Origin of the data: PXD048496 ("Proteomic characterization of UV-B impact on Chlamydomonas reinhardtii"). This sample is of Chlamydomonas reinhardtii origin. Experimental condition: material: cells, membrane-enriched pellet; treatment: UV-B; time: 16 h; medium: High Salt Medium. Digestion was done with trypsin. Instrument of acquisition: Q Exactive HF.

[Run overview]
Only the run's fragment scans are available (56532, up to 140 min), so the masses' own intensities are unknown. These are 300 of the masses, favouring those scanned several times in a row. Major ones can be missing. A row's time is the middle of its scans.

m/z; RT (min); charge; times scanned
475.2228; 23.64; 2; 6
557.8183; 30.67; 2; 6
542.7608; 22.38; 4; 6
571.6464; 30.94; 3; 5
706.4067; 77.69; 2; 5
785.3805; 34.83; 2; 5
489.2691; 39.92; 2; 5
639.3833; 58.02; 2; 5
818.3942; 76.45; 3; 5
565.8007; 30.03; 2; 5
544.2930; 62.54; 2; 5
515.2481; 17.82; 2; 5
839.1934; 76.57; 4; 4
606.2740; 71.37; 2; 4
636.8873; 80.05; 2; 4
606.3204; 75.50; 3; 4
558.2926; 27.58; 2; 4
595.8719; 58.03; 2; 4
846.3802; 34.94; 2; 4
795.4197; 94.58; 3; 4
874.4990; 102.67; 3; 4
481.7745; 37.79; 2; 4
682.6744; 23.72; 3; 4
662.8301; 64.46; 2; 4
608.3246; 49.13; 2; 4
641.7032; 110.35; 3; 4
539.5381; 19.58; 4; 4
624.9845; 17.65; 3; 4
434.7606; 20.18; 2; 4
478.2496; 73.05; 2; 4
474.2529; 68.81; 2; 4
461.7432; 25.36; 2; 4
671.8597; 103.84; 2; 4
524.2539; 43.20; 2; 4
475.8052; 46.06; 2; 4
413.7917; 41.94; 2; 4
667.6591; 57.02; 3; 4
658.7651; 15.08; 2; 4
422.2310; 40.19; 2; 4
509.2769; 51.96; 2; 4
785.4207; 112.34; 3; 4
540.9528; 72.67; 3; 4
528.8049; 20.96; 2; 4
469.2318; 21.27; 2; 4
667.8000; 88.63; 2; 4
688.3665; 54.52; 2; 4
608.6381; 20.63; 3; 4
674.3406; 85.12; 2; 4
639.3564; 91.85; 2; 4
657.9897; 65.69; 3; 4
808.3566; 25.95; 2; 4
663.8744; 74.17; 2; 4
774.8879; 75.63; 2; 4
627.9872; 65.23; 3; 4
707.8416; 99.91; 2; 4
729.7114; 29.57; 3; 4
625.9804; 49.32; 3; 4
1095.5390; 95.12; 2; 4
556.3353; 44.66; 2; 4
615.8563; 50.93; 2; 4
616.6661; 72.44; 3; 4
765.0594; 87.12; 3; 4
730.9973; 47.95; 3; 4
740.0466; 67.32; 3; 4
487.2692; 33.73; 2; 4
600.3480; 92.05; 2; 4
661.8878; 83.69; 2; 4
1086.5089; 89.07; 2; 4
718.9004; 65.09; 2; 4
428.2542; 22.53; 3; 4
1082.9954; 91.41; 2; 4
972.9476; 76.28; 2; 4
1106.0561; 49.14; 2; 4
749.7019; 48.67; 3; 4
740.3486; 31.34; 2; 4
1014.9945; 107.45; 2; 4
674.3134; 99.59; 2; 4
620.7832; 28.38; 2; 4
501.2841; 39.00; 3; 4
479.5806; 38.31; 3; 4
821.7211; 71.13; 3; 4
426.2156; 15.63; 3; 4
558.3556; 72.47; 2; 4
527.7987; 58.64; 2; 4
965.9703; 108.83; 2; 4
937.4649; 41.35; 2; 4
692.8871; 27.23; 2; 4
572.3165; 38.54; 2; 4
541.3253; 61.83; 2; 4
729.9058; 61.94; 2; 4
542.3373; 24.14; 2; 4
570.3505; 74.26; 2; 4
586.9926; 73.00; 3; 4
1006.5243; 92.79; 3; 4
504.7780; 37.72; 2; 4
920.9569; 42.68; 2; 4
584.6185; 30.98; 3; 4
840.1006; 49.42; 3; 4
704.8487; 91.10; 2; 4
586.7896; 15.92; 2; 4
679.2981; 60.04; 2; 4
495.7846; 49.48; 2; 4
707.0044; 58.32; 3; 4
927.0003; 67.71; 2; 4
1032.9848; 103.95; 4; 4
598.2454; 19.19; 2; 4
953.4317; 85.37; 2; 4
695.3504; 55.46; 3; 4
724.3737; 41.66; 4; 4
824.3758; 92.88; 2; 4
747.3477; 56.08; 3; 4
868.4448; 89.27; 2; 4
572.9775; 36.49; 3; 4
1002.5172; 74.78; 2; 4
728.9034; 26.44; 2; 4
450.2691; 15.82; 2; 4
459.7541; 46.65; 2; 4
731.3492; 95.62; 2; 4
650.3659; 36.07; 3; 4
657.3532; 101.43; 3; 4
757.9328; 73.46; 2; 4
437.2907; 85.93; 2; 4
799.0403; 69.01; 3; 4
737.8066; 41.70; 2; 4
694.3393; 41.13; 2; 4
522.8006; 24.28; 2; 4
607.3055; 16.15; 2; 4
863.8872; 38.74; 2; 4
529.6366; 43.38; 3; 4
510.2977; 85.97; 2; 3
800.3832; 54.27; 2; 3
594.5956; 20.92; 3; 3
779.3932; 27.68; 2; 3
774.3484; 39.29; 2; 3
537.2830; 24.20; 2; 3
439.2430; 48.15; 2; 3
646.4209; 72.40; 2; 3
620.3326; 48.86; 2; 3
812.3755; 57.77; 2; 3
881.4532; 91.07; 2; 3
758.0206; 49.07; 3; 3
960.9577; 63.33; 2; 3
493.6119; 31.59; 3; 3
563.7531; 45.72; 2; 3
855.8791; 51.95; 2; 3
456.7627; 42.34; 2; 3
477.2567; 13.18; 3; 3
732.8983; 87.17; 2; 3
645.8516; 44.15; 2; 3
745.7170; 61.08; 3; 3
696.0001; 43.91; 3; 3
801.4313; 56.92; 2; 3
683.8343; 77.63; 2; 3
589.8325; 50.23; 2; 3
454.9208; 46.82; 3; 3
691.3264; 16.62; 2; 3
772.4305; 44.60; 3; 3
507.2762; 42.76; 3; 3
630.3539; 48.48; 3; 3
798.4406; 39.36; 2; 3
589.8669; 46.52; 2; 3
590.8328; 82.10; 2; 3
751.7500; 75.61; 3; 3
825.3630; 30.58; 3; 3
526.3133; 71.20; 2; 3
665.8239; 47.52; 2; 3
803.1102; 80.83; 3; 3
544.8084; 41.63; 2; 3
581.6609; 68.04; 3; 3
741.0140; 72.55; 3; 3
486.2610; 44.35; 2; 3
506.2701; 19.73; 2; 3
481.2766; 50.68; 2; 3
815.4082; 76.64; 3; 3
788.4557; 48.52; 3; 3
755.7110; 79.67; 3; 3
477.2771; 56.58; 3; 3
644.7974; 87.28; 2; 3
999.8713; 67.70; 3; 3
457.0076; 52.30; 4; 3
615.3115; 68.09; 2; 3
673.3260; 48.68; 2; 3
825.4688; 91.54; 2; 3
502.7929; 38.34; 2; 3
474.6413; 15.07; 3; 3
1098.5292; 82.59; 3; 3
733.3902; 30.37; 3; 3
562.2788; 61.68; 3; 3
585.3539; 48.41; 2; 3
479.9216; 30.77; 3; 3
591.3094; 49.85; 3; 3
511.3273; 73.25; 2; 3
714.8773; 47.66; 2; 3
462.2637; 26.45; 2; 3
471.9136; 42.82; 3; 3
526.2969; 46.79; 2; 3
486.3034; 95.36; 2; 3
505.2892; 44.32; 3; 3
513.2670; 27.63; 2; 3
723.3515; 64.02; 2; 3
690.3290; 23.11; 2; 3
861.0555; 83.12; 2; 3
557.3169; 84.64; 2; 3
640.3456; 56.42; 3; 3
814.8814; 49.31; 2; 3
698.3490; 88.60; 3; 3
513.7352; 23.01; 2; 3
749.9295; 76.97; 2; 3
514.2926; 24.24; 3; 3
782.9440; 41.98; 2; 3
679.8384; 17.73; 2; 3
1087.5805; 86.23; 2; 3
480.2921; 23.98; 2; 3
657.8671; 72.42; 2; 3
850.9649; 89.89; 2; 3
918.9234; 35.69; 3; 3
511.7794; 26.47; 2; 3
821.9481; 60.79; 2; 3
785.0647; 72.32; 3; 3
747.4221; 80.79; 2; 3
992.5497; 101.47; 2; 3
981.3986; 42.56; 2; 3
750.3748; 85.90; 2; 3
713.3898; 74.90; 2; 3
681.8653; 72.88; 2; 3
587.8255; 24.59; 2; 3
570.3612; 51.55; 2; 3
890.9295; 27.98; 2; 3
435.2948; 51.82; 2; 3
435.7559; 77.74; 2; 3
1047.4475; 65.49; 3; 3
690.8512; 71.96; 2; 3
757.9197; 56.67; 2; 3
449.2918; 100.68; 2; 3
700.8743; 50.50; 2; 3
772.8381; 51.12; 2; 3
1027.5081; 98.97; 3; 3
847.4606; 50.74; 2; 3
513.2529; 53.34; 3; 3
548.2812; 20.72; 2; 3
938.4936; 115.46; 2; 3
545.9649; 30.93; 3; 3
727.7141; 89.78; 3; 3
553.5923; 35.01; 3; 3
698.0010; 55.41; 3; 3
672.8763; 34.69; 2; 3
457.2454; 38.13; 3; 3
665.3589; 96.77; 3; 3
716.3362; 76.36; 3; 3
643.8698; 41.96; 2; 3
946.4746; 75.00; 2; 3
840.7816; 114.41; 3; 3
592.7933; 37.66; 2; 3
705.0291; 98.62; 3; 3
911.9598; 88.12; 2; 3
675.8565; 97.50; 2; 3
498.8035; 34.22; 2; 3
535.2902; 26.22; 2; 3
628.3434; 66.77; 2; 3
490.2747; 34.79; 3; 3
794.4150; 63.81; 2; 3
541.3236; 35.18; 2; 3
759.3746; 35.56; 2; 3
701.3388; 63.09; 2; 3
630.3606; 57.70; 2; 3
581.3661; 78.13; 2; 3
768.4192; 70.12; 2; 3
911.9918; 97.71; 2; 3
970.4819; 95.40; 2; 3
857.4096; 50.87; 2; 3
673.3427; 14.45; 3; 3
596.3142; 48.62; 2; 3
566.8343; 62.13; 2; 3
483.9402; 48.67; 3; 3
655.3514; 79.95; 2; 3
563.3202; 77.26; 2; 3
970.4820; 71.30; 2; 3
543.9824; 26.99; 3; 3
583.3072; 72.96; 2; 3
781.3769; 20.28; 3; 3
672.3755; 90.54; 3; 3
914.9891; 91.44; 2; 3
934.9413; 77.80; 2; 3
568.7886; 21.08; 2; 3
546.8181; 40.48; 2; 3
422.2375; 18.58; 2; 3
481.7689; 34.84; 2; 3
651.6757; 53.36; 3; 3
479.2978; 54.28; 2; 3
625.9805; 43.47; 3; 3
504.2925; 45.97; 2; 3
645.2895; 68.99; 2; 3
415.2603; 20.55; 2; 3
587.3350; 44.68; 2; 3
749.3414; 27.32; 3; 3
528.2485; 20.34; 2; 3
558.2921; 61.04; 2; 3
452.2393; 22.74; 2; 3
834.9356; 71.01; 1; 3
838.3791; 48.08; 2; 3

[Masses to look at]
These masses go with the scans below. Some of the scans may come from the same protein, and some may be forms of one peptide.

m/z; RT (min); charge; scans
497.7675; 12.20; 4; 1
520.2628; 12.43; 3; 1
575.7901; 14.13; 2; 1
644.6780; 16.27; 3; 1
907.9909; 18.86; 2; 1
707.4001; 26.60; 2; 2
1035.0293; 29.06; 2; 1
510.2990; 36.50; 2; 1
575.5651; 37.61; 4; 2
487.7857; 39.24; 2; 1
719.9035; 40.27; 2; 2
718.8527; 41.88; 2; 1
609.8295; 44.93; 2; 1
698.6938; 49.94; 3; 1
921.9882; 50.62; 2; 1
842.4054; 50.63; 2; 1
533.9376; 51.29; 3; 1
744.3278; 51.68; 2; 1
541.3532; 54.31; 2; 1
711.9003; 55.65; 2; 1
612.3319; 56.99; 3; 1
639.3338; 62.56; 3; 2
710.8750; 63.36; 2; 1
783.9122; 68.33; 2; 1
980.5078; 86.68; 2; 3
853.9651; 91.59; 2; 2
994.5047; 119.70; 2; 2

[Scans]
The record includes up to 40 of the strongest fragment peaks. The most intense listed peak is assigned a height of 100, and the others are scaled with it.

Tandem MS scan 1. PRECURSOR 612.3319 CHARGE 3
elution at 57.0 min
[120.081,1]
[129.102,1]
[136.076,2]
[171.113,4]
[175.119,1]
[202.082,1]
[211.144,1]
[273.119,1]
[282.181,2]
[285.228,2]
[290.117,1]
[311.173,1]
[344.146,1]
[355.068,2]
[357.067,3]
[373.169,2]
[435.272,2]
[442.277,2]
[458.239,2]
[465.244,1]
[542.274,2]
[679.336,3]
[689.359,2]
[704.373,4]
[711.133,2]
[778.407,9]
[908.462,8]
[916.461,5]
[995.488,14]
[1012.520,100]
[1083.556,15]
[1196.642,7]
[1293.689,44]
ID: AVVSGGAPLAPHVEDFLR (prob. 99%)
From: Long-chain-fatty-acid--CoA ligase (CHLRE_13g566650v5, A0A2K3CZB0)
Matched peaks:
[120.081,1] [immonium F]
[129.102,1] [?]
[136.076,2] [?]
[171.113,4] [b2]
[175.119,1] [y1]
[202.082,1] [int(SGG)]
[211.144,1] [int(PL)]
[273.119,1] [int(SGGA)]
[282.181,2] [int(APL)]
[285.228,2] [?]
[290.117,1] [?]
[311.173,1] [?]
[344.146,1] [int(VED)]
[355.068,2] [?]
[357.067,3] [?]
[373.169,2] [?]
[435.272,2] [y3]
[442.277,2] [?]
[458.239,2] [y7 2+]
[465.244,1] [?]
[542.274,2] [?]
[679.336,3] [y5]
[689.359,2] [?]
[704.373,4] [?]
[711.133,2] [?]
[778.407,9] [y6]
[908.462,8] [?]
[916.461,5] [?]
[995.488,14] [y8-NH3]
[1012.520,100] [y8]
[1083.556,15] [y9]
[1196.642,7] [y10]
[1293.689,44] [y11]

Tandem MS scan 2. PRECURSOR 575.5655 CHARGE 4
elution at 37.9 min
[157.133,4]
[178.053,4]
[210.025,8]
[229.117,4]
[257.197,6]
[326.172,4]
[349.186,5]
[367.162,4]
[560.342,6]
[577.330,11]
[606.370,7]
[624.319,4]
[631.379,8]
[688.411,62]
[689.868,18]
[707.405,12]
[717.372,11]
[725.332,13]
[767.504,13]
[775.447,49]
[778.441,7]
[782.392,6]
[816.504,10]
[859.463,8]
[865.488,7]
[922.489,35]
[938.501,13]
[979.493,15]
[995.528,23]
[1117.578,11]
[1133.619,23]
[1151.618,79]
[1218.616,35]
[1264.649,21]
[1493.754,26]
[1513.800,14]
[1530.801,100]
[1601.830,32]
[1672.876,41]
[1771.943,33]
ID: LAETLVAAPSKTEEEVKNLEK (prob. 90%)
From: Uncharacterized protein (CHLRE_12g494750v5, A8JDN4)
Matched peaks:
[157.133,4] [a2]
[178.053,4] [?]
[210.025,8] [?]
[229.117,4] [?]
[257.197,6] [?]
[326.172,4] [?]
[349.186,5] [?]
[367.162,4] [?]
[560.342,6] [?]
[577.330,11] [?]
[606.370,7] [?]
[624.319,4] [?]
[631.379,8] [y5]
[688.411,62] [?]
[689.868,18] [?]
[707.405,12] [?]
[717.372,11] [y12 2+]
[725.332,13] [?]
[767.504,13] [?]
[775.447,49] [?]
[778.441,7] [?]
[782.392,6] [?]
[816.504,10] [?]
[859.463,8] [?]
[865.488,7] [?]
[922.489,35] [?]
[938.501,13] [?]
[979.493,15] [?]
[995.528,23] [?]
[1117.578,11] [y9]
[1133.619,23] [?]
[1151.618,79] [?]
[1218.616,35] [y10]
[1264.649,21] [?]
[1493.754,26] [?]
[1513.800,14] [y13-NH3]
[1530.801,100] [y13]
[1601.830,32] [y14]
[1672.876,41] [y15]
[1771.943,33] [y16]

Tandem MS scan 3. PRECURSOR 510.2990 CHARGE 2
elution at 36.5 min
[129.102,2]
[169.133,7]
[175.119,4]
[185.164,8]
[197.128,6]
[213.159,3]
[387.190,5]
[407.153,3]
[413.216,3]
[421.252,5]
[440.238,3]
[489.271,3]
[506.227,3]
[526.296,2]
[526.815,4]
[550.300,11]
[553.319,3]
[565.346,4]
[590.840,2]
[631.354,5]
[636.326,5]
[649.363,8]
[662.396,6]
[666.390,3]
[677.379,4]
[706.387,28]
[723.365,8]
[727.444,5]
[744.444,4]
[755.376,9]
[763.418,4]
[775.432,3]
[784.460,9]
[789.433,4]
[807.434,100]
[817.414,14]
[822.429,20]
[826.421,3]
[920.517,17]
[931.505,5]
ID: VLTGVEVFR (prob. 99%)
From: Thiol-disulphide oxidoreductase DCC (CHLRE_03g145587v5, A8J306)
Matched peaks:
[129.102,2] [?]
[169.133,7] [?]
[175.119,4] [y1]
[185.164,8] [a2]
[197.128,6] [?]
[213.159,3] [b2]
[387.190,5] [int(TGVE)]
[407.153,3] [?]
[413.216,3] [?]
[421.252,5] [y3]
[440.238,3] [?]
[489.271,3] [?]
[506.227,3] [?]
[526.296,2] [?]
[526.815,4] [?]
[550.300,11] [y4]
[553.319,3] [?]
[565.346,4] [?]
[590.840,2] [?]
[631.354,5] [y5-H2O]
[636.326,5] [?]
[649.363,8] [y5]
[662.396,6] [?]
[666.390,3] [?]
[677.379,4] [?]
[706.387,28] [y6]
[723.365,8] [?]
[727.444,5] [?]
[744.444,4] [?]
[755.376,9] [?]
[763.418,4] [?]
[775.432,3] [?]
[784.460,9] [?]
[789.433,4] [?]
[807.434,100] [y7]
[817.414,14] [?]
[822.429,20] [?]
[826.421,3] [?]
[920.517,17] [y8]
[931.505,5] [?]

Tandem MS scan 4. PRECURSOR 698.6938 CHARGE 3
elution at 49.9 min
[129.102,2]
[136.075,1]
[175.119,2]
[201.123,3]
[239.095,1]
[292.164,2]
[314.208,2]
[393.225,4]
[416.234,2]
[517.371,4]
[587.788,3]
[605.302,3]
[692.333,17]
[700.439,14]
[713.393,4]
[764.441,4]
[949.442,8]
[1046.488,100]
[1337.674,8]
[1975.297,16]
ID: TVLMAAGLYKPAADSPDFAR (prob. 99%)
From: Uncharacterized protein (CHLRE_12g494750v5, A8JDN4)
Matched peaks:
[129.102,2] [?]
[136.075,1] [immonium Y]
[175.119,2] [y1]
[201.123,3] [b2]
[239.095,1] [?]
[292.164,2] [int(YK)]
[314.208,2] [b3]
[393.225,4] [y3]
[416.234,2] [?]
[517.371,4] [?]
[587.788,3] [y11 2+]
[605.302,3] [y5]
[692.333,17] [y6]
[700.439,14] [?]
[713.393,4] [?]
[764.441,4] [?]
[949.442,8] [y9]
[1046.488,100] [y10]
[1337.674,8] [y12]
[1975.297,16] [?]

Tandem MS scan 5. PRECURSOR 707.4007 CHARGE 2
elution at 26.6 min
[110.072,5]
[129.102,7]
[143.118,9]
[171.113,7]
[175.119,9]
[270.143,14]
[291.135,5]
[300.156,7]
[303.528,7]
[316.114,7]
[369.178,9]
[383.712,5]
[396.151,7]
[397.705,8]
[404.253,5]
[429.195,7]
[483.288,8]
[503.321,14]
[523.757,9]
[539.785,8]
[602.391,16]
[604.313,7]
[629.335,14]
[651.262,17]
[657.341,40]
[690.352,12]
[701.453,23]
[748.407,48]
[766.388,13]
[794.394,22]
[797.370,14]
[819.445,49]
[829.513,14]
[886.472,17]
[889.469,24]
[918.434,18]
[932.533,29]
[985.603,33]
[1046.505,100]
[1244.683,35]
ID: AVEEGVQVVVVSAK (prob. 99%)
From: Obg-like ATPase 1 (CHLRE_13g562150v5, A0A2K3CYZ7)
Matched peaks:
[110.072,5] [?]
[129.102,7] [y1-H2O]
[143.118,9] [a2]
[171.113,7] [b2]
[175.119,9] [?]
[270.143,14] [?]
[291.135,5] [?]
[300.156,7] [b3]
[303.528,7] [?]
[316.114,7] [int(EEG)]
[369.178,9] [?]
[383.712,5] [?]
[396.151,7] [?]
[397.705,8] [?]
[404.253,5] [y4]
[429.195,7] [b4]
[483.288,8] [?]
[503.321,14] [y5]
[523.757,9] [?]
[539.785,8] [?]
[602.391,16] [y6]
[604.313,7] [?]
[629.335,14] [?]
[651.262,17] [?]
[657.341,40] [?]
[690.352,12] [?]
[701.453,23] [y7]
[748.407,48] [?]
[766.388,13] [?]
[794.394,22] [b8-H2O]
[797.370,14] [?]
[819.445,49] [?]
[829.513,14] [y8]
[886.472,17] [?]
[889.469,24] [?]
[918.434,18] [?]
[932.533,29] [?]
[985.603,33] [y10]
[1046.505,100] [?]
[1244.683,35] [?]

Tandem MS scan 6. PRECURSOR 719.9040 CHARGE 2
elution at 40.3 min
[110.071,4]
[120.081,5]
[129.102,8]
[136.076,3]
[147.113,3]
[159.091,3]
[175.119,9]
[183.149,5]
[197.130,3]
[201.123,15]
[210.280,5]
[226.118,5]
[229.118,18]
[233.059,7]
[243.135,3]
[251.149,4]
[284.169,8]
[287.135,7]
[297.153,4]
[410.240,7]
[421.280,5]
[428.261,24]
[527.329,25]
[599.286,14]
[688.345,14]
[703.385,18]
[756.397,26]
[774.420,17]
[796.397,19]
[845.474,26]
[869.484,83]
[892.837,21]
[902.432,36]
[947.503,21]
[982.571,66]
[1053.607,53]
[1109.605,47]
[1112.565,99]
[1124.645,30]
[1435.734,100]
ID: VSQAAILNDVPVGR (prob. 99%)
From: Pyruvate kinase (CHLRE_03g144847v5, A0A2K3DV78)
Matched peaks:
[110.071,4] [?]
[120.081,5] [?]
[129.102,8] [?]
[136.076,3] [?]
[147.113,3] [?]
[159.091,3] [?]
[175.119,9] [y1]
[183.149,5] [?]
[197.130,3] [?]
[201.123,15] [?]
[210.280,5] [?]
[226.118,5] [?]
[229.118,18] [?]
[233.059,7] [?]
[243.135,3] [?]
[251.149,4] [?]
[284.169,8] [?]
[287.135,7] [int(SQA)]
[297.153,4] [b3-H2O]
[410.240,7] [?]
[421.280,5] [?]
[428.261,24] [y4]
[527.329,25] [y5]
[599.286,14] [?]
[688.345,14] [?]
[703.385,18] [?]
[756.397,26] [y7]
[774.420,17] [?]
[796.397,19] [?]
[845.474,26] [?]
[869.484,83] [y8]
[892.837,21] [?]
[902.432,36] [?]
[947.503,21] [?]
[982.571,66] [y9]
[1053.607,53] [y10]
[1109.605,47] [?]
[1112.565,99] [?]
[1124.645,30] [y11]
[1435.734,100] [?]

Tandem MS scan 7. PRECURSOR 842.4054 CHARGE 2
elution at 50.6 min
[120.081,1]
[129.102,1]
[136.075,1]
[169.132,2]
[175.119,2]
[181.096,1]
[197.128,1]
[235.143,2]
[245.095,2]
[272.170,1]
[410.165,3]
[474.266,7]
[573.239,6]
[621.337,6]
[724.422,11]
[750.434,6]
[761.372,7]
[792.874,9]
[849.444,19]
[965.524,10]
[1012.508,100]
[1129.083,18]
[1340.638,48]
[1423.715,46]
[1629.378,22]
ID: VPM(ox)DNVYEVFTTPR (prob. 99%)
From: Uncharacterized protein (CHLRE_14g625750v5, A0A2K3CYB4)
Matched peaks:
[120.081,1] [immonium F]
[129.102,1] [?]
[136.075,1] [immonium Y]
[169.132,2] [a2]
[175.119,2] [y1]
[181.096,1] [?]
[197.128,1] [b2]
[235.143,2] [?]
[245.095,2] [int(PM(ox))]
[272.170,1] [y2]
[410.165,3] [?]
[474.266,7] [y4]
[573.239,6] [b5]
[621.337,6] [y5]
[724.422,11] [?]
[750.434,6] [?]
[761.372,7] [?]
[792.874,9] [y13 2+]
[849.444,19] [y7]
[965.524,10] [?]
[1012.508,100] [y8]
[1129.083,18] [?]
[1340.638,48] [y11]
[1423.715,46] [?]
[1629.378,22] [?]

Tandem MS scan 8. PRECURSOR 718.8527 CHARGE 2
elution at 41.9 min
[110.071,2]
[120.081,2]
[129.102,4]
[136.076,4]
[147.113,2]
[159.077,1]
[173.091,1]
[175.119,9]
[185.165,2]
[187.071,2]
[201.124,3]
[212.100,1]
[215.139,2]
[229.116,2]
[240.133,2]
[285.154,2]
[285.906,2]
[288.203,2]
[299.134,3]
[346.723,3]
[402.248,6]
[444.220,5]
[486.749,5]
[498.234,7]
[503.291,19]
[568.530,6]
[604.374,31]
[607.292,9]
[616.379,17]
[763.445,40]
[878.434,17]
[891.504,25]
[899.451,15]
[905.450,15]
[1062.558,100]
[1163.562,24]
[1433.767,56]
ID: GEGMGNQFLTNIR (prob. 99%)
From: Obg-like ATPase 1 (CHLRE_13g562150v5, A0A2K3CYZ7)
Matched peaks:
[110.071,2] [?]
[120.081,2] [immonium F]
[129.102,4] [?]
[136.076,4] [?]
[147.113,2] [?]
[159.077,1] [a2]
[173.091,1] [?]
[175.119,9] [y1]
[185.165,2] [?]
[187.071,2] [b2]
[201.124,3] [?]
[212.100,1] [?]
[215.139,2] [int(LT)]
[229.116,2] [?]
[240.133,2] [?]
[285.154,2] [?]
[285.906,2] [?]
[288.203,2] [y2]
[299.134,3] [?]
[346.723,3] [?]
[402.248,6] [y3]
[444.220,5] [?]
[486.749,5] [?]
[498.234,7] [?]
[503.291,19] [y4]
[568.530,6] [?]
[604.374,31] [?]
[607.292,9] [?]
[616.379,17] [y5]
[763.445,40] [y6]
[878.434,17] [?]
[891.504,25] [y7]
[899.451,15] [?]
[905.450,15] [?]
[1062.558,100] [y9]
[1163.562,24] [?]
[1433.767,56] [?]

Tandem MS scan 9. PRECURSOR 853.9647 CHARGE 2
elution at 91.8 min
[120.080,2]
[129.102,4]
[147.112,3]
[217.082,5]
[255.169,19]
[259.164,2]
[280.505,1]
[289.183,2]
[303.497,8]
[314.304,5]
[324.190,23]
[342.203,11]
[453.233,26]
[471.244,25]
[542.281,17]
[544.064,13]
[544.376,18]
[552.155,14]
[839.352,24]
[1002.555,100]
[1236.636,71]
ID: (fo)-LISEAYTEIDKAVVK (prob. 40%) / something else (prob. 60%)
From: Uncharacterized protein (CHLRE_12g494750v5, A8JDN4), if the peptide is right
Matched peaks:
[120.080,2] [?]
[129.102,4] [y1-H2O]
[147.112,3] [y1]
[217.082,5] [?]
[255.169,19] [b2]
[259.164,2] [?]
[280.505,1] [?]
[289.183,2] [?]
[303.497,8] [?]
[314.304,5] [?]
[324.190,23] [b3-H2O]
[342.203,11] [b3]
[453.233,26] [b4-H2O]
[471.244,25] [b4]
[542.281,17] [b5]
[544.064,13] [?]
[544.376,18] [y5]
[552.155,14] [?]
[839.352,24] [?]
[1002.555,100] [?]
[1236.636,71] [?]

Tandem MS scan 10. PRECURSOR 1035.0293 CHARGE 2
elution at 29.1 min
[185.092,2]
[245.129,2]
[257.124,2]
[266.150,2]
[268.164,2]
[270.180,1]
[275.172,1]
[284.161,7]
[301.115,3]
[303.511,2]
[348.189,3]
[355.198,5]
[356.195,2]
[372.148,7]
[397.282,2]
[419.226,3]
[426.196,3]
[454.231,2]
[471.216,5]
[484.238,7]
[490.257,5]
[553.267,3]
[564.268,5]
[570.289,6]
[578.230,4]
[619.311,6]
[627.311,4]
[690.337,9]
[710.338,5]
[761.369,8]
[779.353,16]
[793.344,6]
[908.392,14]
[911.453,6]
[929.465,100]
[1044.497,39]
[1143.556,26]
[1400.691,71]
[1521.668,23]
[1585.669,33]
ID: VVAGQDVGTVVDPAAAEAAGGSK (prob. 99%)
From: glutamate-5-semialdehyde dehydrogenase (CHLRE_03g146527v5, A0A2K3DVH9)
Matched peaks:
[185.092,2] [?]
[245.129,2] [?]
[257.124,2] [int(AGQ)]
[266.150,2] [?]
[268.164,2] [?]
[270.180,1] [b3]
[275.172,1] [?]
[284.161,7] [?]
[301.115,3] [int(GQD)]
[303.511,2] [?]
[348.189,3] [y4]
[355.198,5] [?]
[356.195,2] [int(VAGQ)]
[372.148,7] [int(AGQD)]
[397.282,2] [?]
[419.226,3] [y5]
[426.196,3] [?]
[454.231,2] [?]
[471.216,5] [?]
[484.238,7] [?]
[490.257,5] [y6]
[553.267,3] [b6-NH3]
[564.268,5] [?]
[570.289,6] [b6]
[578.230,4] [?]
[619.311,6] [y7]
[627.311,4] [?]
[690.337,9] [y8]
[710.338,5] [?]
[761.369,8] [y9]
[779.353,16] [?]
[793.344,6] [?]
[908.392,14] [?]
[911.453,6] [y11-H2O]
[929.465,100] [y11]
[1044.497,39] [y12]
[1143.556,26] [y13]
[1400.691,71] [y16]
[1521.668,23] [?]
[1585.669,33] [?]
Looks chimeric with: SPVAEPFAM(ox)DVESQSSDGAK, 2+, precursor 1034.46. Ions: b2 185.092, y3 275.172, b3 284.161, b4 355.198, b5 484.238, y8 779.353, y9 908.392

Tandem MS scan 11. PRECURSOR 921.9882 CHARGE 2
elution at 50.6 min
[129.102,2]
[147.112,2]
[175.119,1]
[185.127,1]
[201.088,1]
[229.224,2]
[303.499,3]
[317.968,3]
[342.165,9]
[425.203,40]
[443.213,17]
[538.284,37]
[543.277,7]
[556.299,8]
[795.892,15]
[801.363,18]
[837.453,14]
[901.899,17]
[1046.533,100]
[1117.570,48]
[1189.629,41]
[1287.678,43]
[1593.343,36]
ID: (fo)-LAETLVAAPSKTEEEVK (prob. 35%) / something else (prob. 65%)
From: Uncharacterized protein (CHLRE_12g494750v5, A8JDN4), if the peptide is right
Matched peaks:
[129.102,2] [y1-H2O]
[147.112,2] [y1]
[175.119,1] [?]
[185.127,1] [a2]
[201.088,1] [int(AE)]
[229.224,2] [?]
[303.499,3] [?]
[317.968,3] [?]
[342.165,9] [b3]
[425.203,40] [b4-H2O]
[443.213,17] [b4]
[538.284,37] [b5-H2O]
[543.277,7] [int(PSKTE)]
[556.299,8] [b5]
[795.892,15] [?]
[801.363,18] [?]
[837.453,14] [?]
[901.899,17] [?]
[1046.533,100] [y9]
[1117.570,48] [y10]
[1189.629,41] [?]
[1287.678,43] [y12]
[1593.343,36] [?]

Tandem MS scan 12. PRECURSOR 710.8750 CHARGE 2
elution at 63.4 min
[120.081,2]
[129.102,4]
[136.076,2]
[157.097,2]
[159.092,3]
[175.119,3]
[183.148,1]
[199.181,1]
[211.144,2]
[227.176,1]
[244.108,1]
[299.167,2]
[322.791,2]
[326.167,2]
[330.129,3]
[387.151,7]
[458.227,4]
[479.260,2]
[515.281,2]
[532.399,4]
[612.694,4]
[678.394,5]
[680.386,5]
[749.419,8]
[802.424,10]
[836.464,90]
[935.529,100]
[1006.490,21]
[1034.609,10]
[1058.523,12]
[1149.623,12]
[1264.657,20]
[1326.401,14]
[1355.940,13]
ID: GVDDVVSAVQYLR (prob. 99%)
From: Dienelactone hydrolase domain-containing protein (CHLRE_06g258600v5, A0A2K3DMK7)
Matched peaks:
[120.081,2] [?]
[129.102,4] [a2]
[136.076,2] [immonium Y]
[157.097,2] [b2]
[159.092,3] [?]
[175.119,3] [y1]
[183.148,1] [?]
[199.181,1] [?]
[211.144,2] [?]
[227.176,1] [?]
[244.108,1] [?]
[299.167,2] [?]
[322.791,2] [?]
[326.167,2] [?]
[330.129,3] [int(VDD)]
[387.151,7] [b4]
[458.227,4] [?]
[479.260,2] [?]
[515.281,2] [?]
[532.399,4] [?]
[612.694,4] [?]
[678.394,5] [y5]
[680.386,5] [?]
[749.419,8] [?]
[802.424,10] [?]
[836.464,90] [y7]
[935.529,100] [y8]
[1006.490,21] [?]
[1034.609,10] [y9]
[1058.523,12] [?]
[1149.623,12] [y10]
[1264.657,20] [y11]
[1326.401,14] [?]
[1355.940,13] [?]

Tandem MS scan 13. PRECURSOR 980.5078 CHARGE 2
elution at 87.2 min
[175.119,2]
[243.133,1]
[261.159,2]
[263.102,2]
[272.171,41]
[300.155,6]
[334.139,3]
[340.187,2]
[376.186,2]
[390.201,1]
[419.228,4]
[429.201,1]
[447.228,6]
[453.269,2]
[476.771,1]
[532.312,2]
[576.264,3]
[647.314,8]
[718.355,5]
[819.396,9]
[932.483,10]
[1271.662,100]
ID: LADFLEPELITAPYDPR (prob. 99%)
From: Uncharacterized protein (CHLRE_06g304350v5, A8IN92)
Matched peaks:
[175.119,2] [y1]
[243.133,1] [int(LE)]
[261.159,2] [int(FL)]
[263.102,2] [int(DF)]
[272.171,41] [y2]
[300.155,6] [b3]
[334.139,3] [int(ADF)]
[340.187,2] [int(LEP)]
[376.186,2] [int(DFL)]
[390.201,1] [int(FLE)]
[419.228,4] [a4]
[429.201,1] [?]
[447.228,6] [b4]
[453.269,2] [int(PELI)]
[476.771,1] [?]
[532.312,2] [?]
[576.264,3] [?]
[647.314,8] [y5]
[718.355,5] [y6]
[819.396,9] [y7]
[932.483,10] [y8]
[1271.662,100] [y11]

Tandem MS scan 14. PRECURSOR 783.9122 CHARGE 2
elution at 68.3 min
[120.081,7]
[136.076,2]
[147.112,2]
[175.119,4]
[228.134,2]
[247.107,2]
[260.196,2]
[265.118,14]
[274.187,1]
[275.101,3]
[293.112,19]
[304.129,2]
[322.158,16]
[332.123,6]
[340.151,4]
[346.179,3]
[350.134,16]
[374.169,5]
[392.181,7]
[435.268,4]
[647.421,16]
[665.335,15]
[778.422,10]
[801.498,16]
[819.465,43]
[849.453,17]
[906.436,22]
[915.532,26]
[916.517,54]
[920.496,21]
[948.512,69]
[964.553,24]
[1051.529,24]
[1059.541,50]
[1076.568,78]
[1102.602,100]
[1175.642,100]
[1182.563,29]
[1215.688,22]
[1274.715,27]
ID: EYVVQEGDVLLFR (prob. 99%)
From: Obg-like ATPase 1 (CHLRE_13g562150v5, A0A2K3CYZ7)
Matched peaks:
[120.081,7] [immonium F]
[136.076,2] [immonium Y]
[147.112,2] [?]
[175.119,4] [y1]
[228.134,2] [int(VQ)]
[247.107,2] [?]
[260.196,2] [?]
[265.118,14] [a2]
[274.187,1] [?]
[275.101,3] [b2-H2O]
[293.112,19] [b2]
[304.129,2] [?]
[322.158,16] [?]
[332.123,6] [?]
[340.151,4] [?]
[346.179,3] [?]
[350.134,16] [?]
[374.169,5] [b3-H2O]
[392.181,7] [b3]
[435.268,4] [y3]
[647.421,16] [y5]
[665.335,15] [?]
[778.422,10] [?]
[801.498,16] [?]
[819.465,43] [y7]
[849.453,17] [?]
[906.436,22] [?]
[915.532,26] [?]
[916.517,54] [?]
[920.496,21] [?]
[948.512,69] [y8]
[964.553,24] [?]
[1051.529,24] [?]
[1059.541,50] [y9-NH3]
[1076.568,78] [y9]
[1102.602,100] [?]
[1175.642,100] [y10]
[1182.563,29] [?]
[1215.688,22] [?]
[1274.715,27] [y11]

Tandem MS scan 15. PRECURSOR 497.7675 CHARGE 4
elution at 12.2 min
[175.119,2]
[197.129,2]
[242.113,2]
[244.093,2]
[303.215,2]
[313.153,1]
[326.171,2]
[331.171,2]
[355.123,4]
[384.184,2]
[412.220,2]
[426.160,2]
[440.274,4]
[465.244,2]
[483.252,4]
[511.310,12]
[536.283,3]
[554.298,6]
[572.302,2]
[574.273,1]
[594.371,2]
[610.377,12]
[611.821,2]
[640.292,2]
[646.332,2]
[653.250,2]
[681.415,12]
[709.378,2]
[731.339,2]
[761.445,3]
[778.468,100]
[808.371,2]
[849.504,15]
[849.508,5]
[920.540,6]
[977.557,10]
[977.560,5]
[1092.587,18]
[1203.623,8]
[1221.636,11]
ID: AASTAVAPVENGAAPAVAHKR (prob. 90%)
From: LciB (Pmp1, Q0ZAI6)
Matched peaks:
[175.119,2] [y1]
[197.129,2] [int(PV)]
[242.113,2] [?]
[244.093,2] [int(EN)]
[303.215,2] [y2]
[313.153,1] [b4-H2O]
[326.171,2] [int(PVE)]
[331.171,2] [?]
[355.123,4] [?]
[384.184,2] [b5-H2O]
[412.220,2] [?]
[426.160,2] [?]
[440.274,4] [y3]
[465.244,2] [?]
[483.252,4] [b6-H2O]
[511.310,12] [y4]
[536.283,3] [?]
[554.298,6] [b7-H2O]
[572.302,2] [b7]
[574.273,1] [?]
[594.371,2] [?]
[610.377,12] [y5]
[611.821,2] [?]
[640.292,2] [?]
[646.332,2] [?]
[653.250,2] [?]
[681.415,12] [y6]
[709.378,2] [?]
[731.339,2] [?]
[761.445,3] [y7-NH3]
[778.468,100] [y7]
[808.371,2] [?]
[849.504,15] [y8]
[849.508,5] [?]
[920.540,6] [y9]
[977.557,10] [?]
[977.560,5] [y10]
[1092.587,18] [?]
[1203.623,8] [y12-NH3]
[1221.636,11] [?]

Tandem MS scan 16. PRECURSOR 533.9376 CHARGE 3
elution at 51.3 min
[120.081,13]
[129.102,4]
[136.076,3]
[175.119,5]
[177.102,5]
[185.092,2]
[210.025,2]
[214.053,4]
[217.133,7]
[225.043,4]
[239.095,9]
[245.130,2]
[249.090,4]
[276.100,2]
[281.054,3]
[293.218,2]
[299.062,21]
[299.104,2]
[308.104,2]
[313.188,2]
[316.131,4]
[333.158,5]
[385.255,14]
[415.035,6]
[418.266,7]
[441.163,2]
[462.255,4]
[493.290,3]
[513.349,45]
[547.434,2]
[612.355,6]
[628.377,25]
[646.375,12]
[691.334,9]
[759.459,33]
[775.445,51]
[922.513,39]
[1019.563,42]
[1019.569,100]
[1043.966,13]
ID: TM(ox)QGFPFFDKPIR (prob. 99%)
From: RRM domain-containing protein (CHLRE_13g566700v5, A0A2K3CZB9)
Matched peaks:
[120.081,13] [immonium F]
[129.102,4] [?]
[136.076,3] [?]
[175.119,5] [y1]
[177.102,5] [?]
[185.092,2] [b2-CH4SO]
[210.025,2] [?]
[214.053,4] [?]
[217.133,7] [int(FP-CO)]
[225.043,4] [?]
[239.095,9] [?]
[245.130,2] [int(FP)]
[249.090,4] [b2]
[276.100,2] [int(M(ox)Q)]
[281.054,3] [?]
[293.218,2] [?]
[299.062,21] [?]
[299.104,2] [?]
[308.104,2] [?]
[313.188,2] [?]
[316.131,4] [?]
[333.158,5] [?]
[385.255,14] [y3]
[415.035,6] [?]
[418.266,7] [?]
[441.163,2] [?]
[462.255,4] [?]
[493.290,3] [?]
[513.349,45] [y4]
[547.434,2] [?]
[612.355,6] [?]
[628.377,25] [y5]
[646.375,12] [?]
[691.334,9] [?]
[759.459,33] [?]
[775.445,51] [y6]
[922.513,39] [y7]
[1019.563,42] [?]
[1019.569,100] [y8]
[1043.966,13] [?]

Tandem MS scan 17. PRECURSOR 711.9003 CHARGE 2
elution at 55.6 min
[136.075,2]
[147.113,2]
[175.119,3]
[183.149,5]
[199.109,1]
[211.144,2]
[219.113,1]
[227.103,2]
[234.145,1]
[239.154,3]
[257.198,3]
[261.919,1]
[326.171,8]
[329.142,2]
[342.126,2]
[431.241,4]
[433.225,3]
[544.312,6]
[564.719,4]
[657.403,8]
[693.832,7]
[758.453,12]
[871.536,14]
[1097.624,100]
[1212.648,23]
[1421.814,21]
ID: PLDPELTILQQR (prob. 99%)
From: LciB (Pmp1, Q0ZAI6)
Matched peaks:
[136.075,2] [?]
[147.113,2] [?]
[175.119,3] [y1]
[183.149,5] [a2]
[199.109,1] [int(PE-CO)]
[211.144,2] [b2]
[219.113,1] [?]
[227.103,2] [int(PE)]
[234.145,1] [?]
[239.154,3] [?]
[257.198,3] [?]
[261.919,1] [?]
[326.171,8] [b3]
[329.142,2] [?]
[342.126,2] [int(DPE)]
[431.241,4] [y3]
[433.225,3] [?]
[544.312,6] [y4]
[564.719,4] [?]
[657.403,8] [y5]
[693.832,7] [?]
[758.453,12] [y6]
[871.536,14] [y7]
[1097.624,100] [y9]
[1212.648,23] [y10]
[1421.814,21] [?]

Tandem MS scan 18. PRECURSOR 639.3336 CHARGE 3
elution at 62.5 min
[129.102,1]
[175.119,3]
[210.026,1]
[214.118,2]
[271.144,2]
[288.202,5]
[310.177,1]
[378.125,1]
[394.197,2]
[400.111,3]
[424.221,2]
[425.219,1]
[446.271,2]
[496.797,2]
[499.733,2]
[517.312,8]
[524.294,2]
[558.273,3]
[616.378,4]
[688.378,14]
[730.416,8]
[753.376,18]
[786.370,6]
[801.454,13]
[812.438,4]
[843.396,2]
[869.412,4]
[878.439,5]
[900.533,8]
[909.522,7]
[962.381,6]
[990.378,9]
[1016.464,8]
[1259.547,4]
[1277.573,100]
ID: (fo)-SYKEIHTEVANVASALR (prob. 85%) / something else (prob. 15%)
From: Long-chain-fatty-acid--CoA ligase (CHLRE_13g566650v5, A0A2K3CZB0)
Matched peaks:
[129.102,1] [?]
[175.119,3] [y1]
[210.026,1] [?]
[214.118,2] [?]
[271.144,2] [?]
[288.202,5] [y2]
[310.177,1] [?]
[378.125,1] [?]
[394.197,2] [?]
[400.111,3] [?]
[424.221,2] [?]
[425.219,1] [?]
[446.271,2] [y4]
[496.797,2] [?]
[499.733,2] [b8-H2O 2+]
[517.312,8] [y5]
[524.294,2] [?]
[558.273,3] [b9 2+]
[616.378,4] [y6]
[688.378,14] [?]
[730.416,8] [y7]
[753.376,18] [?]
[786.370,6] [b6]
[801.454,13] [y8]
[812.438,4] [?]
[843.396,2] [?]
[869.412,4] [b7-H2O]
[878.439,5] [?]
[900.533,8] [y9]
[909.522,7] [?]
[962.381,6] [?]
[990.378,9] [?]
[1016.464,8] [b8]
[1259.547,4] [?]
[1277.573,100] [?]

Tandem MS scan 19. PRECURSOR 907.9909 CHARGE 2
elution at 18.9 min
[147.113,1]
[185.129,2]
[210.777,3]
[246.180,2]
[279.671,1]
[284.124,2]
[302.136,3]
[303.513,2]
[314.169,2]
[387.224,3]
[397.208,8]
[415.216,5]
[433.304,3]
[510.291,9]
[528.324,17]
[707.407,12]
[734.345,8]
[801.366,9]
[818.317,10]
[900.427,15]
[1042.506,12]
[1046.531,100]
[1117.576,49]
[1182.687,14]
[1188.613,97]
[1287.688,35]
Relative to scan 2, this peptide measures about 484.27 Da lighter. Moved by the same mass: that scan's y5 to 147.113 (y1 here), y10 to 734.345 (y6 here), y13 to 1046.531 (y9 here), y14 to 1117.576 (y10 here), y15 to 1188.613 (y11 here).
ID: LAETLVAAPSKTEEEVK (prob. 99%)
From: Uncharacterized protein (CHLRE_12g494750v5, A8JDN4)
Matched peaks:
[147.113,1] [y1]
[185.129,2] [b2]
[210.777,3] [?]
[246.180,2] [y2]
[279.671,1] [?]
[284.124,2] [int(AET-H2O)]
[302.136,3] [int(AET)]
[303.513,2] [?]
[314.169,2] [b3]
[387.224,3] [a4]
[397.208,8] [b4-H2O]
[415.216,5] [b4]
[433.304,3] [?]
[510.291,9] [b5-H2O]
[528.324,17] [?]
[707.407,12] [?]
[734.345,8] [y6]
[801.366,9] [?]
[818.317,10] [?]
[900.427,15] [?]
[1042.506,12] [?]
[1046.531,100] [y9]
[1117.576,49] [y10]
[1182.687,14] [b12]
[1188.613,97] [y11]
[1287.688,35] [y12]

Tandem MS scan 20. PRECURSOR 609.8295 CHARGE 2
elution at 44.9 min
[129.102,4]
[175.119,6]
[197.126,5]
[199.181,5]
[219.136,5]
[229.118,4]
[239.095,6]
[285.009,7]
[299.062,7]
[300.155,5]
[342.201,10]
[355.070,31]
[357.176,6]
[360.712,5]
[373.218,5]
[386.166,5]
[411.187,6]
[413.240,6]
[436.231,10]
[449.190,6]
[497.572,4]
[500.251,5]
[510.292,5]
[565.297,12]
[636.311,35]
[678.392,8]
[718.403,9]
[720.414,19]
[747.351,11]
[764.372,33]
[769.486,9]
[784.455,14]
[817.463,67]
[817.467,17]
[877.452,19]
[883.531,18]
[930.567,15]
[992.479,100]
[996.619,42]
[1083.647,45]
ID: ILDLQAEGFGR (prob. 99%)
From: Uncharacterized protein (CHLRE_13g589167v5, A0A2K3D117)
Matched peaks:
[129.102,4] [?]
[175.119,6] [y1]
[197.126,5] [?]
[199.181,5] [a2]
[219.136,5] [?]
[229.118,4] [?]
[239.095,6] [?]
[285.009,7] [?]
[299.062,7] [?]
[300.155,5] [?]
[342.201,10] [b3]
[355.070,31] [?]
[357.176,6] [int(DLQ)]
[360.712,5] [?]
[373.218,5] [?]
[386.166,5] [int(QAEG)]
[411.187,6] [?]
[413.240,6] [?]
[436.231,10] [y4]
[449.190,6] [?]
[497.572,4] [?]
[500.251,5] [?]
[510.292,5] [?]
[565.297,12] [?]
[636.311,35] [y6]
[678.392,8] [?]
[718.403,9] [?]
[720.414,19] [?]
[747.351,11] [y7-NH3]
[764.372,33] [y7]
[769.486,9] [?]
[784.455,14] [?]
[817.463,67] [?]
[817.467,17] [?]
[877.452,19] [y8]
[883.531,18] [?]
[930.567,15] [?]
[992.479,100] [y9]
[996.619,42] [?]
[1083.647,45] [?]

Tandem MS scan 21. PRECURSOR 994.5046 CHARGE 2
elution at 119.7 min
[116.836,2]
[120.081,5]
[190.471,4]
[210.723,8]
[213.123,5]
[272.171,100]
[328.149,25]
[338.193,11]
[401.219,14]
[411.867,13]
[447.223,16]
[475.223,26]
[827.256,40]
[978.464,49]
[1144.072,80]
ID: (fo)-LADFLEPELITAPYDPR (prob. 35%) / something else (prob. 65%)
From: Uncharacterized protein (CHLRE_06g304350v5, A8IN92), if the peptide is right
Matched peaks:
[116.836,2] [?]
[120.081,5] [immonium F]
[190.471,4] [?]
[210.723,8] [?]
[213.123,5] [b2]
[272.171,100] [y2]
[328.149,25] [b3]
[338.193,11] [?]
[401.219,14] [?]
[411.867,13] [?]
[447.223,16] [a4]
[475.223,26] [b4]
[827.256,40] [?]
[978.464,49] [?]
[1144.072,80] [?]

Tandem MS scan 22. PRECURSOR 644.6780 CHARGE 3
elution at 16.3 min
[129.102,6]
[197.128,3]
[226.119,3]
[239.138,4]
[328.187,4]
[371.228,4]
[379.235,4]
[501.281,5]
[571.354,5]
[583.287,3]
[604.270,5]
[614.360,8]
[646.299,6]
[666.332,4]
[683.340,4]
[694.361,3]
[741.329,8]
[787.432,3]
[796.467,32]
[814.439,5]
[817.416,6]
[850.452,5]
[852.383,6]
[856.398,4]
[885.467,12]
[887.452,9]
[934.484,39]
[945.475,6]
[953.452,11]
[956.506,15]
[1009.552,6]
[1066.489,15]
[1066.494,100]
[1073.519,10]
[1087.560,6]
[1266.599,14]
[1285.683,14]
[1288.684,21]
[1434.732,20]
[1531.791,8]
ID: LKEPVVTVPVEHGGEEGR (prob. 90%)
From: glutamate-5-semialdehyde dehydrogenase (CHLRE_03g146527v5, A0A2K3DVH9)
Matched peaks:
[129.102,6] [?]
[197.128,3] [?]
[226.119,3] [?]
[239.138,4] [?]
[328.187,4] [?]
[371.228,4] [b3]
[379.235,4] [?]
[501.281,5] [?]
[571.354,5] [?]
[583.287,3] [y11 2+]
[604.270,5] [y6]
[614.360,8] [?]
[646.299,6] [?]
[666.332,4] [?]
[683.340,4] [y13 2+]
[694.361,3] [?]
[741.329,8] [y7]
[787.432,3] [?]
[796.467,32] [?]
[814.439,5] [?]
[817.416,6] [?]
[850.452,5] [?]
[852.383,6] [?]
[856.398,4] [?]
[885.467,12] [?]
[887.452,9] [?]
[934.484,39] [?]
[945.475,6] [?]
[953.452,11] [?]
[956.506,15] [?]
[1009.552,6] [?]
[1066.489,15] [?]
[1066.494,100] [y10]
[1073.519,10] [?]
[1087.560,6] [?]
[1266.599,14] [y12]
[1285.683,14] [?]
[1288.684,21] [?]
[1434.732,20] [?]
[1531.791,8] [?]

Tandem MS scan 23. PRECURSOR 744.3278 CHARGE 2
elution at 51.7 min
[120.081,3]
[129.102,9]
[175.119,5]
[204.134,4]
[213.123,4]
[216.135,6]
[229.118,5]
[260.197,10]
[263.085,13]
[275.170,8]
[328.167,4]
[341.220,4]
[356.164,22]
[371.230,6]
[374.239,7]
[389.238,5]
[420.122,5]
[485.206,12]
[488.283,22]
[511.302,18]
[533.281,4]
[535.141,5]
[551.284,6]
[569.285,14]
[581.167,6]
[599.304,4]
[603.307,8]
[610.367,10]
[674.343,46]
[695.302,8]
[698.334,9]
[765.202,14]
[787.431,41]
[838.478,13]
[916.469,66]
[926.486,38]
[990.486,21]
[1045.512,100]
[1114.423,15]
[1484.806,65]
ID: C(pyrocam)FEDDDIVHVAGK (prob. 70%) / something else (prob. 30%)
From: Obg-like ATPase 1 (CHLRE_13g562150v5, A0A2K3CYZ7), if the peptide is right
Matched peaks:
[120.081,3] [immonium F]
[129.102,9] [y1-H2O]
[175.119,5] [?]
[204.134,4] [y2]
[213.123,4] [?]
[216.135,6] [?]
[229.118,5] [?]
[260.197,10] [?]
[263.085,13] [a2]
[275.170,8] [y3]
[328.167,4] [?]
[341.220,4] [?]
[356.164,22] [?]
[371.230,6] [?]
[374.239,7] [y4]
[389.238,5] [?]
[420.122,5] [b3]
[485.206,12] [?]
[488.283,22] [?]
[511.302,18] [y5]
[533.281,4] [?]
[535.141,5] [?]
[551.284,6] [?]
[569.285,14] [?]
[581.167,6] [?]
[599.304,4] [?]
[603.307,8] [?]
[610.367,10] [y6]
[674.343,46] [?]
[695.302,8] [?]
[698.334,9] [?]
[765.202,14] [b6]
[787.431,41] [?]
[838.478,13] [y8]
[916.469,66] [?]
[926.486,38] [?]
[990.486,21] [?]
[1045.512,100] [?]
[1114.423,15] [b9]
[1484.806,65] [?]

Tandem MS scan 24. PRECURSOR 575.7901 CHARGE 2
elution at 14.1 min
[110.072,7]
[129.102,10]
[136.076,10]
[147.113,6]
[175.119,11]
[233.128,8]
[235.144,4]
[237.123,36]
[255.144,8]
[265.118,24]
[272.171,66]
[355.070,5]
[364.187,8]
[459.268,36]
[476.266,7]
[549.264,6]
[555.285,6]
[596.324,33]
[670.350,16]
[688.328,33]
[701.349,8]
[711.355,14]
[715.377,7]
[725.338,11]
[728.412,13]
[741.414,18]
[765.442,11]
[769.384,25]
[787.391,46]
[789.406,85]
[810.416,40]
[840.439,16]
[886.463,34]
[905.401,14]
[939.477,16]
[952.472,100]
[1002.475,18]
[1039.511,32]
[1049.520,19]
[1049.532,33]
ID: TYVVTAEDPR (prob. 99%)
From: Glutamine amidotransferase type-2 domain-containing protein (CHLRE_09g391171v5, A0A2K3DE63)
Matched peaks:
[110.072,7] [?]
[129.102,10] [?]
[136.076,10] [immonium Y]
[147.113,6] [?]
[175.119,11] [y1]
[233.128,8] [?]
[235.144,4] [?]
[237.123,36] [a2]
[255.144,8] [y2-NH3]
[265.118,24] [b2]
[272.171,66] [y2]
[355.070,5] [?]
[364.187,8] [b3]
[459.268,36] [?]
[476.266,7] [?]
[549.264,6] [?]
[555.285,6] [?]
[596.324,33] [?]
[670.350,16] [?]
[688.328,33] [y6]
[701.349,8] [?]
[711.355,14] [?]
[715.377,7] [?]
[725.338,11] [?]
[728.412,13] [?]
[741.414,18] [?]
[765.442,11] [?]
[769.384,25] [y7-H2O]
[787.391,46] [y7]
[789.406,85] [?]
[810.416,40] [?]
[840.439,16] [?]
[886.463,34] [y8]
[905.401,14] [?]
[939.477,16] [?]
[952.472,100] [?]
[1002.475,18] [?]
[1039.511,32] [?]
[1049.520,19] [?]
[1049.532,33] [y9]

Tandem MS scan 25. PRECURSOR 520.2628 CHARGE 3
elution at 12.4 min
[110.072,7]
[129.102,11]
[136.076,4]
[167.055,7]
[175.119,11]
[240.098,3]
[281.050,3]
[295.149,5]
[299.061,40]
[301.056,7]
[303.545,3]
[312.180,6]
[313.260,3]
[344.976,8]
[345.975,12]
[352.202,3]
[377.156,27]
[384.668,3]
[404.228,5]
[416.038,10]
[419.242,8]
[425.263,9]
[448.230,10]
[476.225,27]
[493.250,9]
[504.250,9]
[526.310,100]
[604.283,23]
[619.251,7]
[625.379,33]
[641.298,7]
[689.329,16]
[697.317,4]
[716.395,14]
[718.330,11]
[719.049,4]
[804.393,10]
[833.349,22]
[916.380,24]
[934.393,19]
ID: (pyro)-QQHVQNDTVTLHR (prob. 99%)
From: Uncharacterized protein (CHLRE_09g394917v5, A8J0C2)
Matched peaks:
[110.072,7] [immonium H]
[129.102,11] [?]
[136.076,4] [?]
[167.055,7] [?]
[175.119,11] [y1]
[240.098,3] [b2]
[281.050,3] [?]
[295.149,5] [y2-NH3]
[299.061,40] [?]
[301.056,7] [?]
[303.545,3] [?]
[312.180,6] [y2]
[313.260,3] [?]
[344.976,8] [?]
[345.975,12] [?]
[352.202,3] [?]
[377.156,27] [b3]
[384.668,3] [?]
[404.228,5] [?]
[416.038,10] [?]
[419.242,8] [?]
[425.263,9] [y3]
[448.230,10] [a4]
[476.225,27] [b4]
[493.250,9] [int(QHVQ)]
[504.250,9] [?]
[526.310,100] [y4]
[604.283,23] [b5]
[619.251,7] [?]
[625.379,33] [y5]
[641.298,7] [?]
[689.329,16] [?]
[697.317,4] [?]
[716.395,14] [?]
[718.330,11] [b6]
[719.049,4] [?]
[804.393,10] [?]
[833.349,22] [b7]
[916.380,24] [b8-H2O]
[934.393,19] [b8]

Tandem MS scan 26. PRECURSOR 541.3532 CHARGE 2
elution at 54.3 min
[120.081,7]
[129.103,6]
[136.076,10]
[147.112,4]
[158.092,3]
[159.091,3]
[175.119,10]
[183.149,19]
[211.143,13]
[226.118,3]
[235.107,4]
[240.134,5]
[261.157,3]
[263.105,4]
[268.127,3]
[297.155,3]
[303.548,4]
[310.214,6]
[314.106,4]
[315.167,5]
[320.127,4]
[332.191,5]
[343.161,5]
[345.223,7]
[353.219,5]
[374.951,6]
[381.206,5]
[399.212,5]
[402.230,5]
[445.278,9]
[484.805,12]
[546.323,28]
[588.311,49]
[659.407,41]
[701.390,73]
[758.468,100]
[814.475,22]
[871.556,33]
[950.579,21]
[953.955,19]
ID: IPIVLTLANK (prob. 99%)
From: Thiol-disulphide oxidoreductase DCC (CHLRE_03g145587v5, A8J306)
Matched peaks:
[120.081,7] [?]
[129.103,6] [y1-H2O]
[136.076,10] [?]
[147.112,4] [y1]
[158.092,3] [?]
[159.091,3] [?]
[175.119,10] [?]
[183.149,19] [a2]
[211.143,13] [b2]
[226.118,3] [?]
[235.107,4] [?]
[240.134,5] [?]
[261.157,3] [y2]
[263.105,4] [?]
[268.127,3] [?]
[297.155,3] [?]
[303.548,4] [?]
[310.214,6] [int(PIV)]
[314.106,4] [?]
[315.167,5] [y3-NH3]
[320.127,4] [?]
[332.191,5] [y3]
[343.161,5] [?]
[345.223,7] [?]
[353.219,5] [?]
[374.951,6] [?]
[381.206,5] [?]
[399.212,5] [?]
[402.230,5] [?]
[445.278,9] [y4]
[484.805,12] [y9 2+]
[546.323,28] [y5]
[588.311,49] [?]
[659.407,41] [y6]
[701.390,73] [?]
[758.468,100] [y7]
[814.475,22] [?]
[871.556,33] [y8]
[950.579,21] [?]
[953.955,19] [?]

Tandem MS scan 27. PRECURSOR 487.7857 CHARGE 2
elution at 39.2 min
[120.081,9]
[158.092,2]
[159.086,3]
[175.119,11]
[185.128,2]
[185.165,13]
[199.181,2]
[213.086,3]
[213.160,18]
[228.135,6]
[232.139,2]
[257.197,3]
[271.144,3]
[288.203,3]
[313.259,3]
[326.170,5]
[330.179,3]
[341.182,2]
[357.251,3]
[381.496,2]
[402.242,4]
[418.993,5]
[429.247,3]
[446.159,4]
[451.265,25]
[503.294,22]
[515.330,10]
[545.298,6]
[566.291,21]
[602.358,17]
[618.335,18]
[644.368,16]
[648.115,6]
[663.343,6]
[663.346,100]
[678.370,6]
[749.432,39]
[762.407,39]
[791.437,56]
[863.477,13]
ID: VLVPDLYR (prob. 98%)
From: Dienelactone hydrolase domain-containing protein (CHLRE_06g258600v5, A0A2K3DMK7)
Matched peaks:
[120.081,9] [?]
[158.092,2] [y1-NH3]
[159.086,3] [?]
[175.119,11] [y1]
[185.128,2] [?]
[185.165,13] [a2]
[199.181,2] [?]
[213.086,3] [int(PD)]
[213.160,18] [b2]
[228.135,6] [?]
[232.139,2] [?]
[257.197,3] [?]
[271.144,3] [?]
[288.203,3] [?]
[313.259,3] [?]
[326.170,5] [int(PDL)]
[330.179,3] [?]
[341.182,2] [?]
[357.251,3] [?]
[381.496,2] [?]
[402.242,4] [?]
[418.993,5] [?]
[429.247,3] [y7-H2O 2+]
[446.159,4] [?]
[451.265,25] [y3]
[503.294,22] [?]
[515.330,10] [?]
[545.298,6] [?]
[566.291,21] [y4]
[602.358,17] [?]
[618.335,18] [?]
[644.368,16] [?]
[648.115,6] [?]
[663.343,6] [?]
[663.346,100] [y5]
[678.370,6] [?]
[749.432,39] [?]
[762.407,39] [y6]
[791.437,56] [?]
[863.477,13] [?]

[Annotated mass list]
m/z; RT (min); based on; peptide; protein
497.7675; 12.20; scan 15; AASTAVAPVENGAAPAVAHKR; Pmp1
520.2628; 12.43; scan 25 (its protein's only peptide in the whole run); (pyro)-QQHVQNDTVTLHR; Uncharacterized protein (A8J0C2) (rests on one peptide)
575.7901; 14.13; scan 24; TYVVTAEDPR; Glutamine amidotransferase type-2 domain-containing protein (A0A2K3DE63)
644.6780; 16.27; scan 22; LKEPVVTVPVEHGGEEGR; glutamate-5-semialdehyde dehydrogenase (A0A2K3DVH9)
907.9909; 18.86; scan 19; LAETLVAAPSKTEEEVK; Uncharacterized protein (A8JDN4)
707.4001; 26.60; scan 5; AVEEGVQVVVVSAK; Obg-like ATPase 1 (A0A2K3CYZ7)
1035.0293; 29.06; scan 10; VVAGQDVGTVVDPAAAEAAGGSK; glutamate-5-semialdehyde dehydrogenase (A0A2K3DVH9)
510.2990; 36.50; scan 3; VLTGVEVFR; Thiol-disulphide oxidoreductase DCC (A8J306)
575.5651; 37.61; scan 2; LAETLVAAPSKTEEEVKNLEK; Uncharacterized protein (A8JDN4)
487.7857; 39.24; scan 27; VLVPDLYR; Dienelactone hydrolase domain-containing protein (A0A2K3DMK7)
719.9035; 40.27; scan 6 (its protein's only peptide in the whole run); VSQAAILNDVPVGR; Pyruvate kinase (A0A2K3DV78) (rests on one peptide)
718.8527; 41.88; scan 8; GEGMGNQFLTNIR; Obg-like ATPase 1 (A0A2K3CYZ7)
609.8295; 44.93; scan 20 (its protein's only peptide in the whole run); ILDLQAEGFGR; Uncharacterized protein (A0A2K3D117) (rests on one peptide)
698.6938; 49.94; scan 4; TVLMAAGLYKPAADSPDFAR; Uncharacterized protein (A8JDN4)
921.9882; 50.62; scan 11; (fo)-LAETLVAAPSKTEEEVK (only a guess); Uncharacterized protein (A8JDN4), if the peptide is right
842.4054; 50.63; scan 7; VPM(ox)DNVYEVFTTPR; Uncharacterized protein (A0A2K3CYB4)
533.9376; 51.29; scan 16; TM(ox)QGFPFFDKPIR; RRM domain-containing protein (A0A2K3CZB9)
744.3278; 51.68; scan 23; C(pyrocam)FEDDDIVHVAGK (uncertain); Obg-like ATPase 1 (A0A2K3CYZ7), if the peptide is right
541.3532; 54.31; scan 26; IPIVLTLANK; Thiol-disulphide oxidoreductase DCC (A8J306)
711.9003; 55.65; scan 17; PLDPELTILQQR; Pmp1
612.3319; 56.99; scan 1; AVVSGGAPLAPHVEDFLR; Long-chain-fatty-acid--CoA ligase (A0A2K3CZB0)
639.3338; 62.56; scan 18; (fo)-SYKEIHTEVANVASALR; Long-chain-fatty-acid--CoA ligase (A0A2K3CZB0)
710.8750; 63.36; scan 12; GVDDVVSAVQYLR; Dienelactone hydrolase domain-containing protein (A0A2K3DMK7)
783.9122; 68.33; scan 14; EYVVQEGDVLLFR; Obg-like ATPase 1 (A0A2K3CYZ7)
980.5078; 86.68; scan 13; LADFLEPELITAPYDPR; Uncharacterized protein (A8IN92)
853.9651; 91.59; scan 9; (fo)-LISEAYTEIDKAVVK (only a guess); Uncharacterized protein (A8JDN4), if the peptide is right
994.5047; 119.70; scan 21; (fo)-LADFLEPELITAPYDPR (only a guess); Uncharacterized protein (A8IN92), if the peptide is right

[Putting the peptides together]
- Scans 1 and 18: 2 peptides of Long-chain-fatty-acid--CoA ligase (CHLRE_13g566650v5, A0A2K3CZB0). These scans cover residues 82-98 and 391-408 of its 686 residues.
- Scans 2, 4 and 19: 3 peptides of Uncharacterized protein (CHLRE_12g494750v5, A8JDN4). These scans cover residues 84-104 and 140-159 of its 166 residues. Scans 9 and 11 may belong here too.
- Scans 3 and 26: 2 peptides of Thiol-disulphide oxidoreductase DCC (CHLRE_03g145587v5, A8J306). These scans cover residues 115-123 and 140-149 of its 198 residues.
- Scans 5, 8 and 14: 3 peptides of Obg-like ATPase 1 (CHLRE_13g562150v5, A0A2K3CYZ7). These scans cover residues 117-129, 266-279 and 388-400 of its 403 residues. Scan 23 may belong here too.
- Scans 10 and 22: 2 peptides of glutamate-5-semialdehyde dehydrogenase (CHLRE_03g146527v5, A0A2K3DVH9). These scans cover residues 87-104 and 183-205 of its 664 residues.
- Scans 12 and 27: 2 peptides of Dienelactone hydrolase domain-containing protein (CHLRE_06g258600v5, A0A2K3DMK7). These scans cover residues 131-138 and 186-198 of its 340 residues.
- Scans 15 and 17: 2 peptides of LciB (Pmp1, Q0ZAI6). These scans cover residues 53-73 and 231-242 of its 448 residues.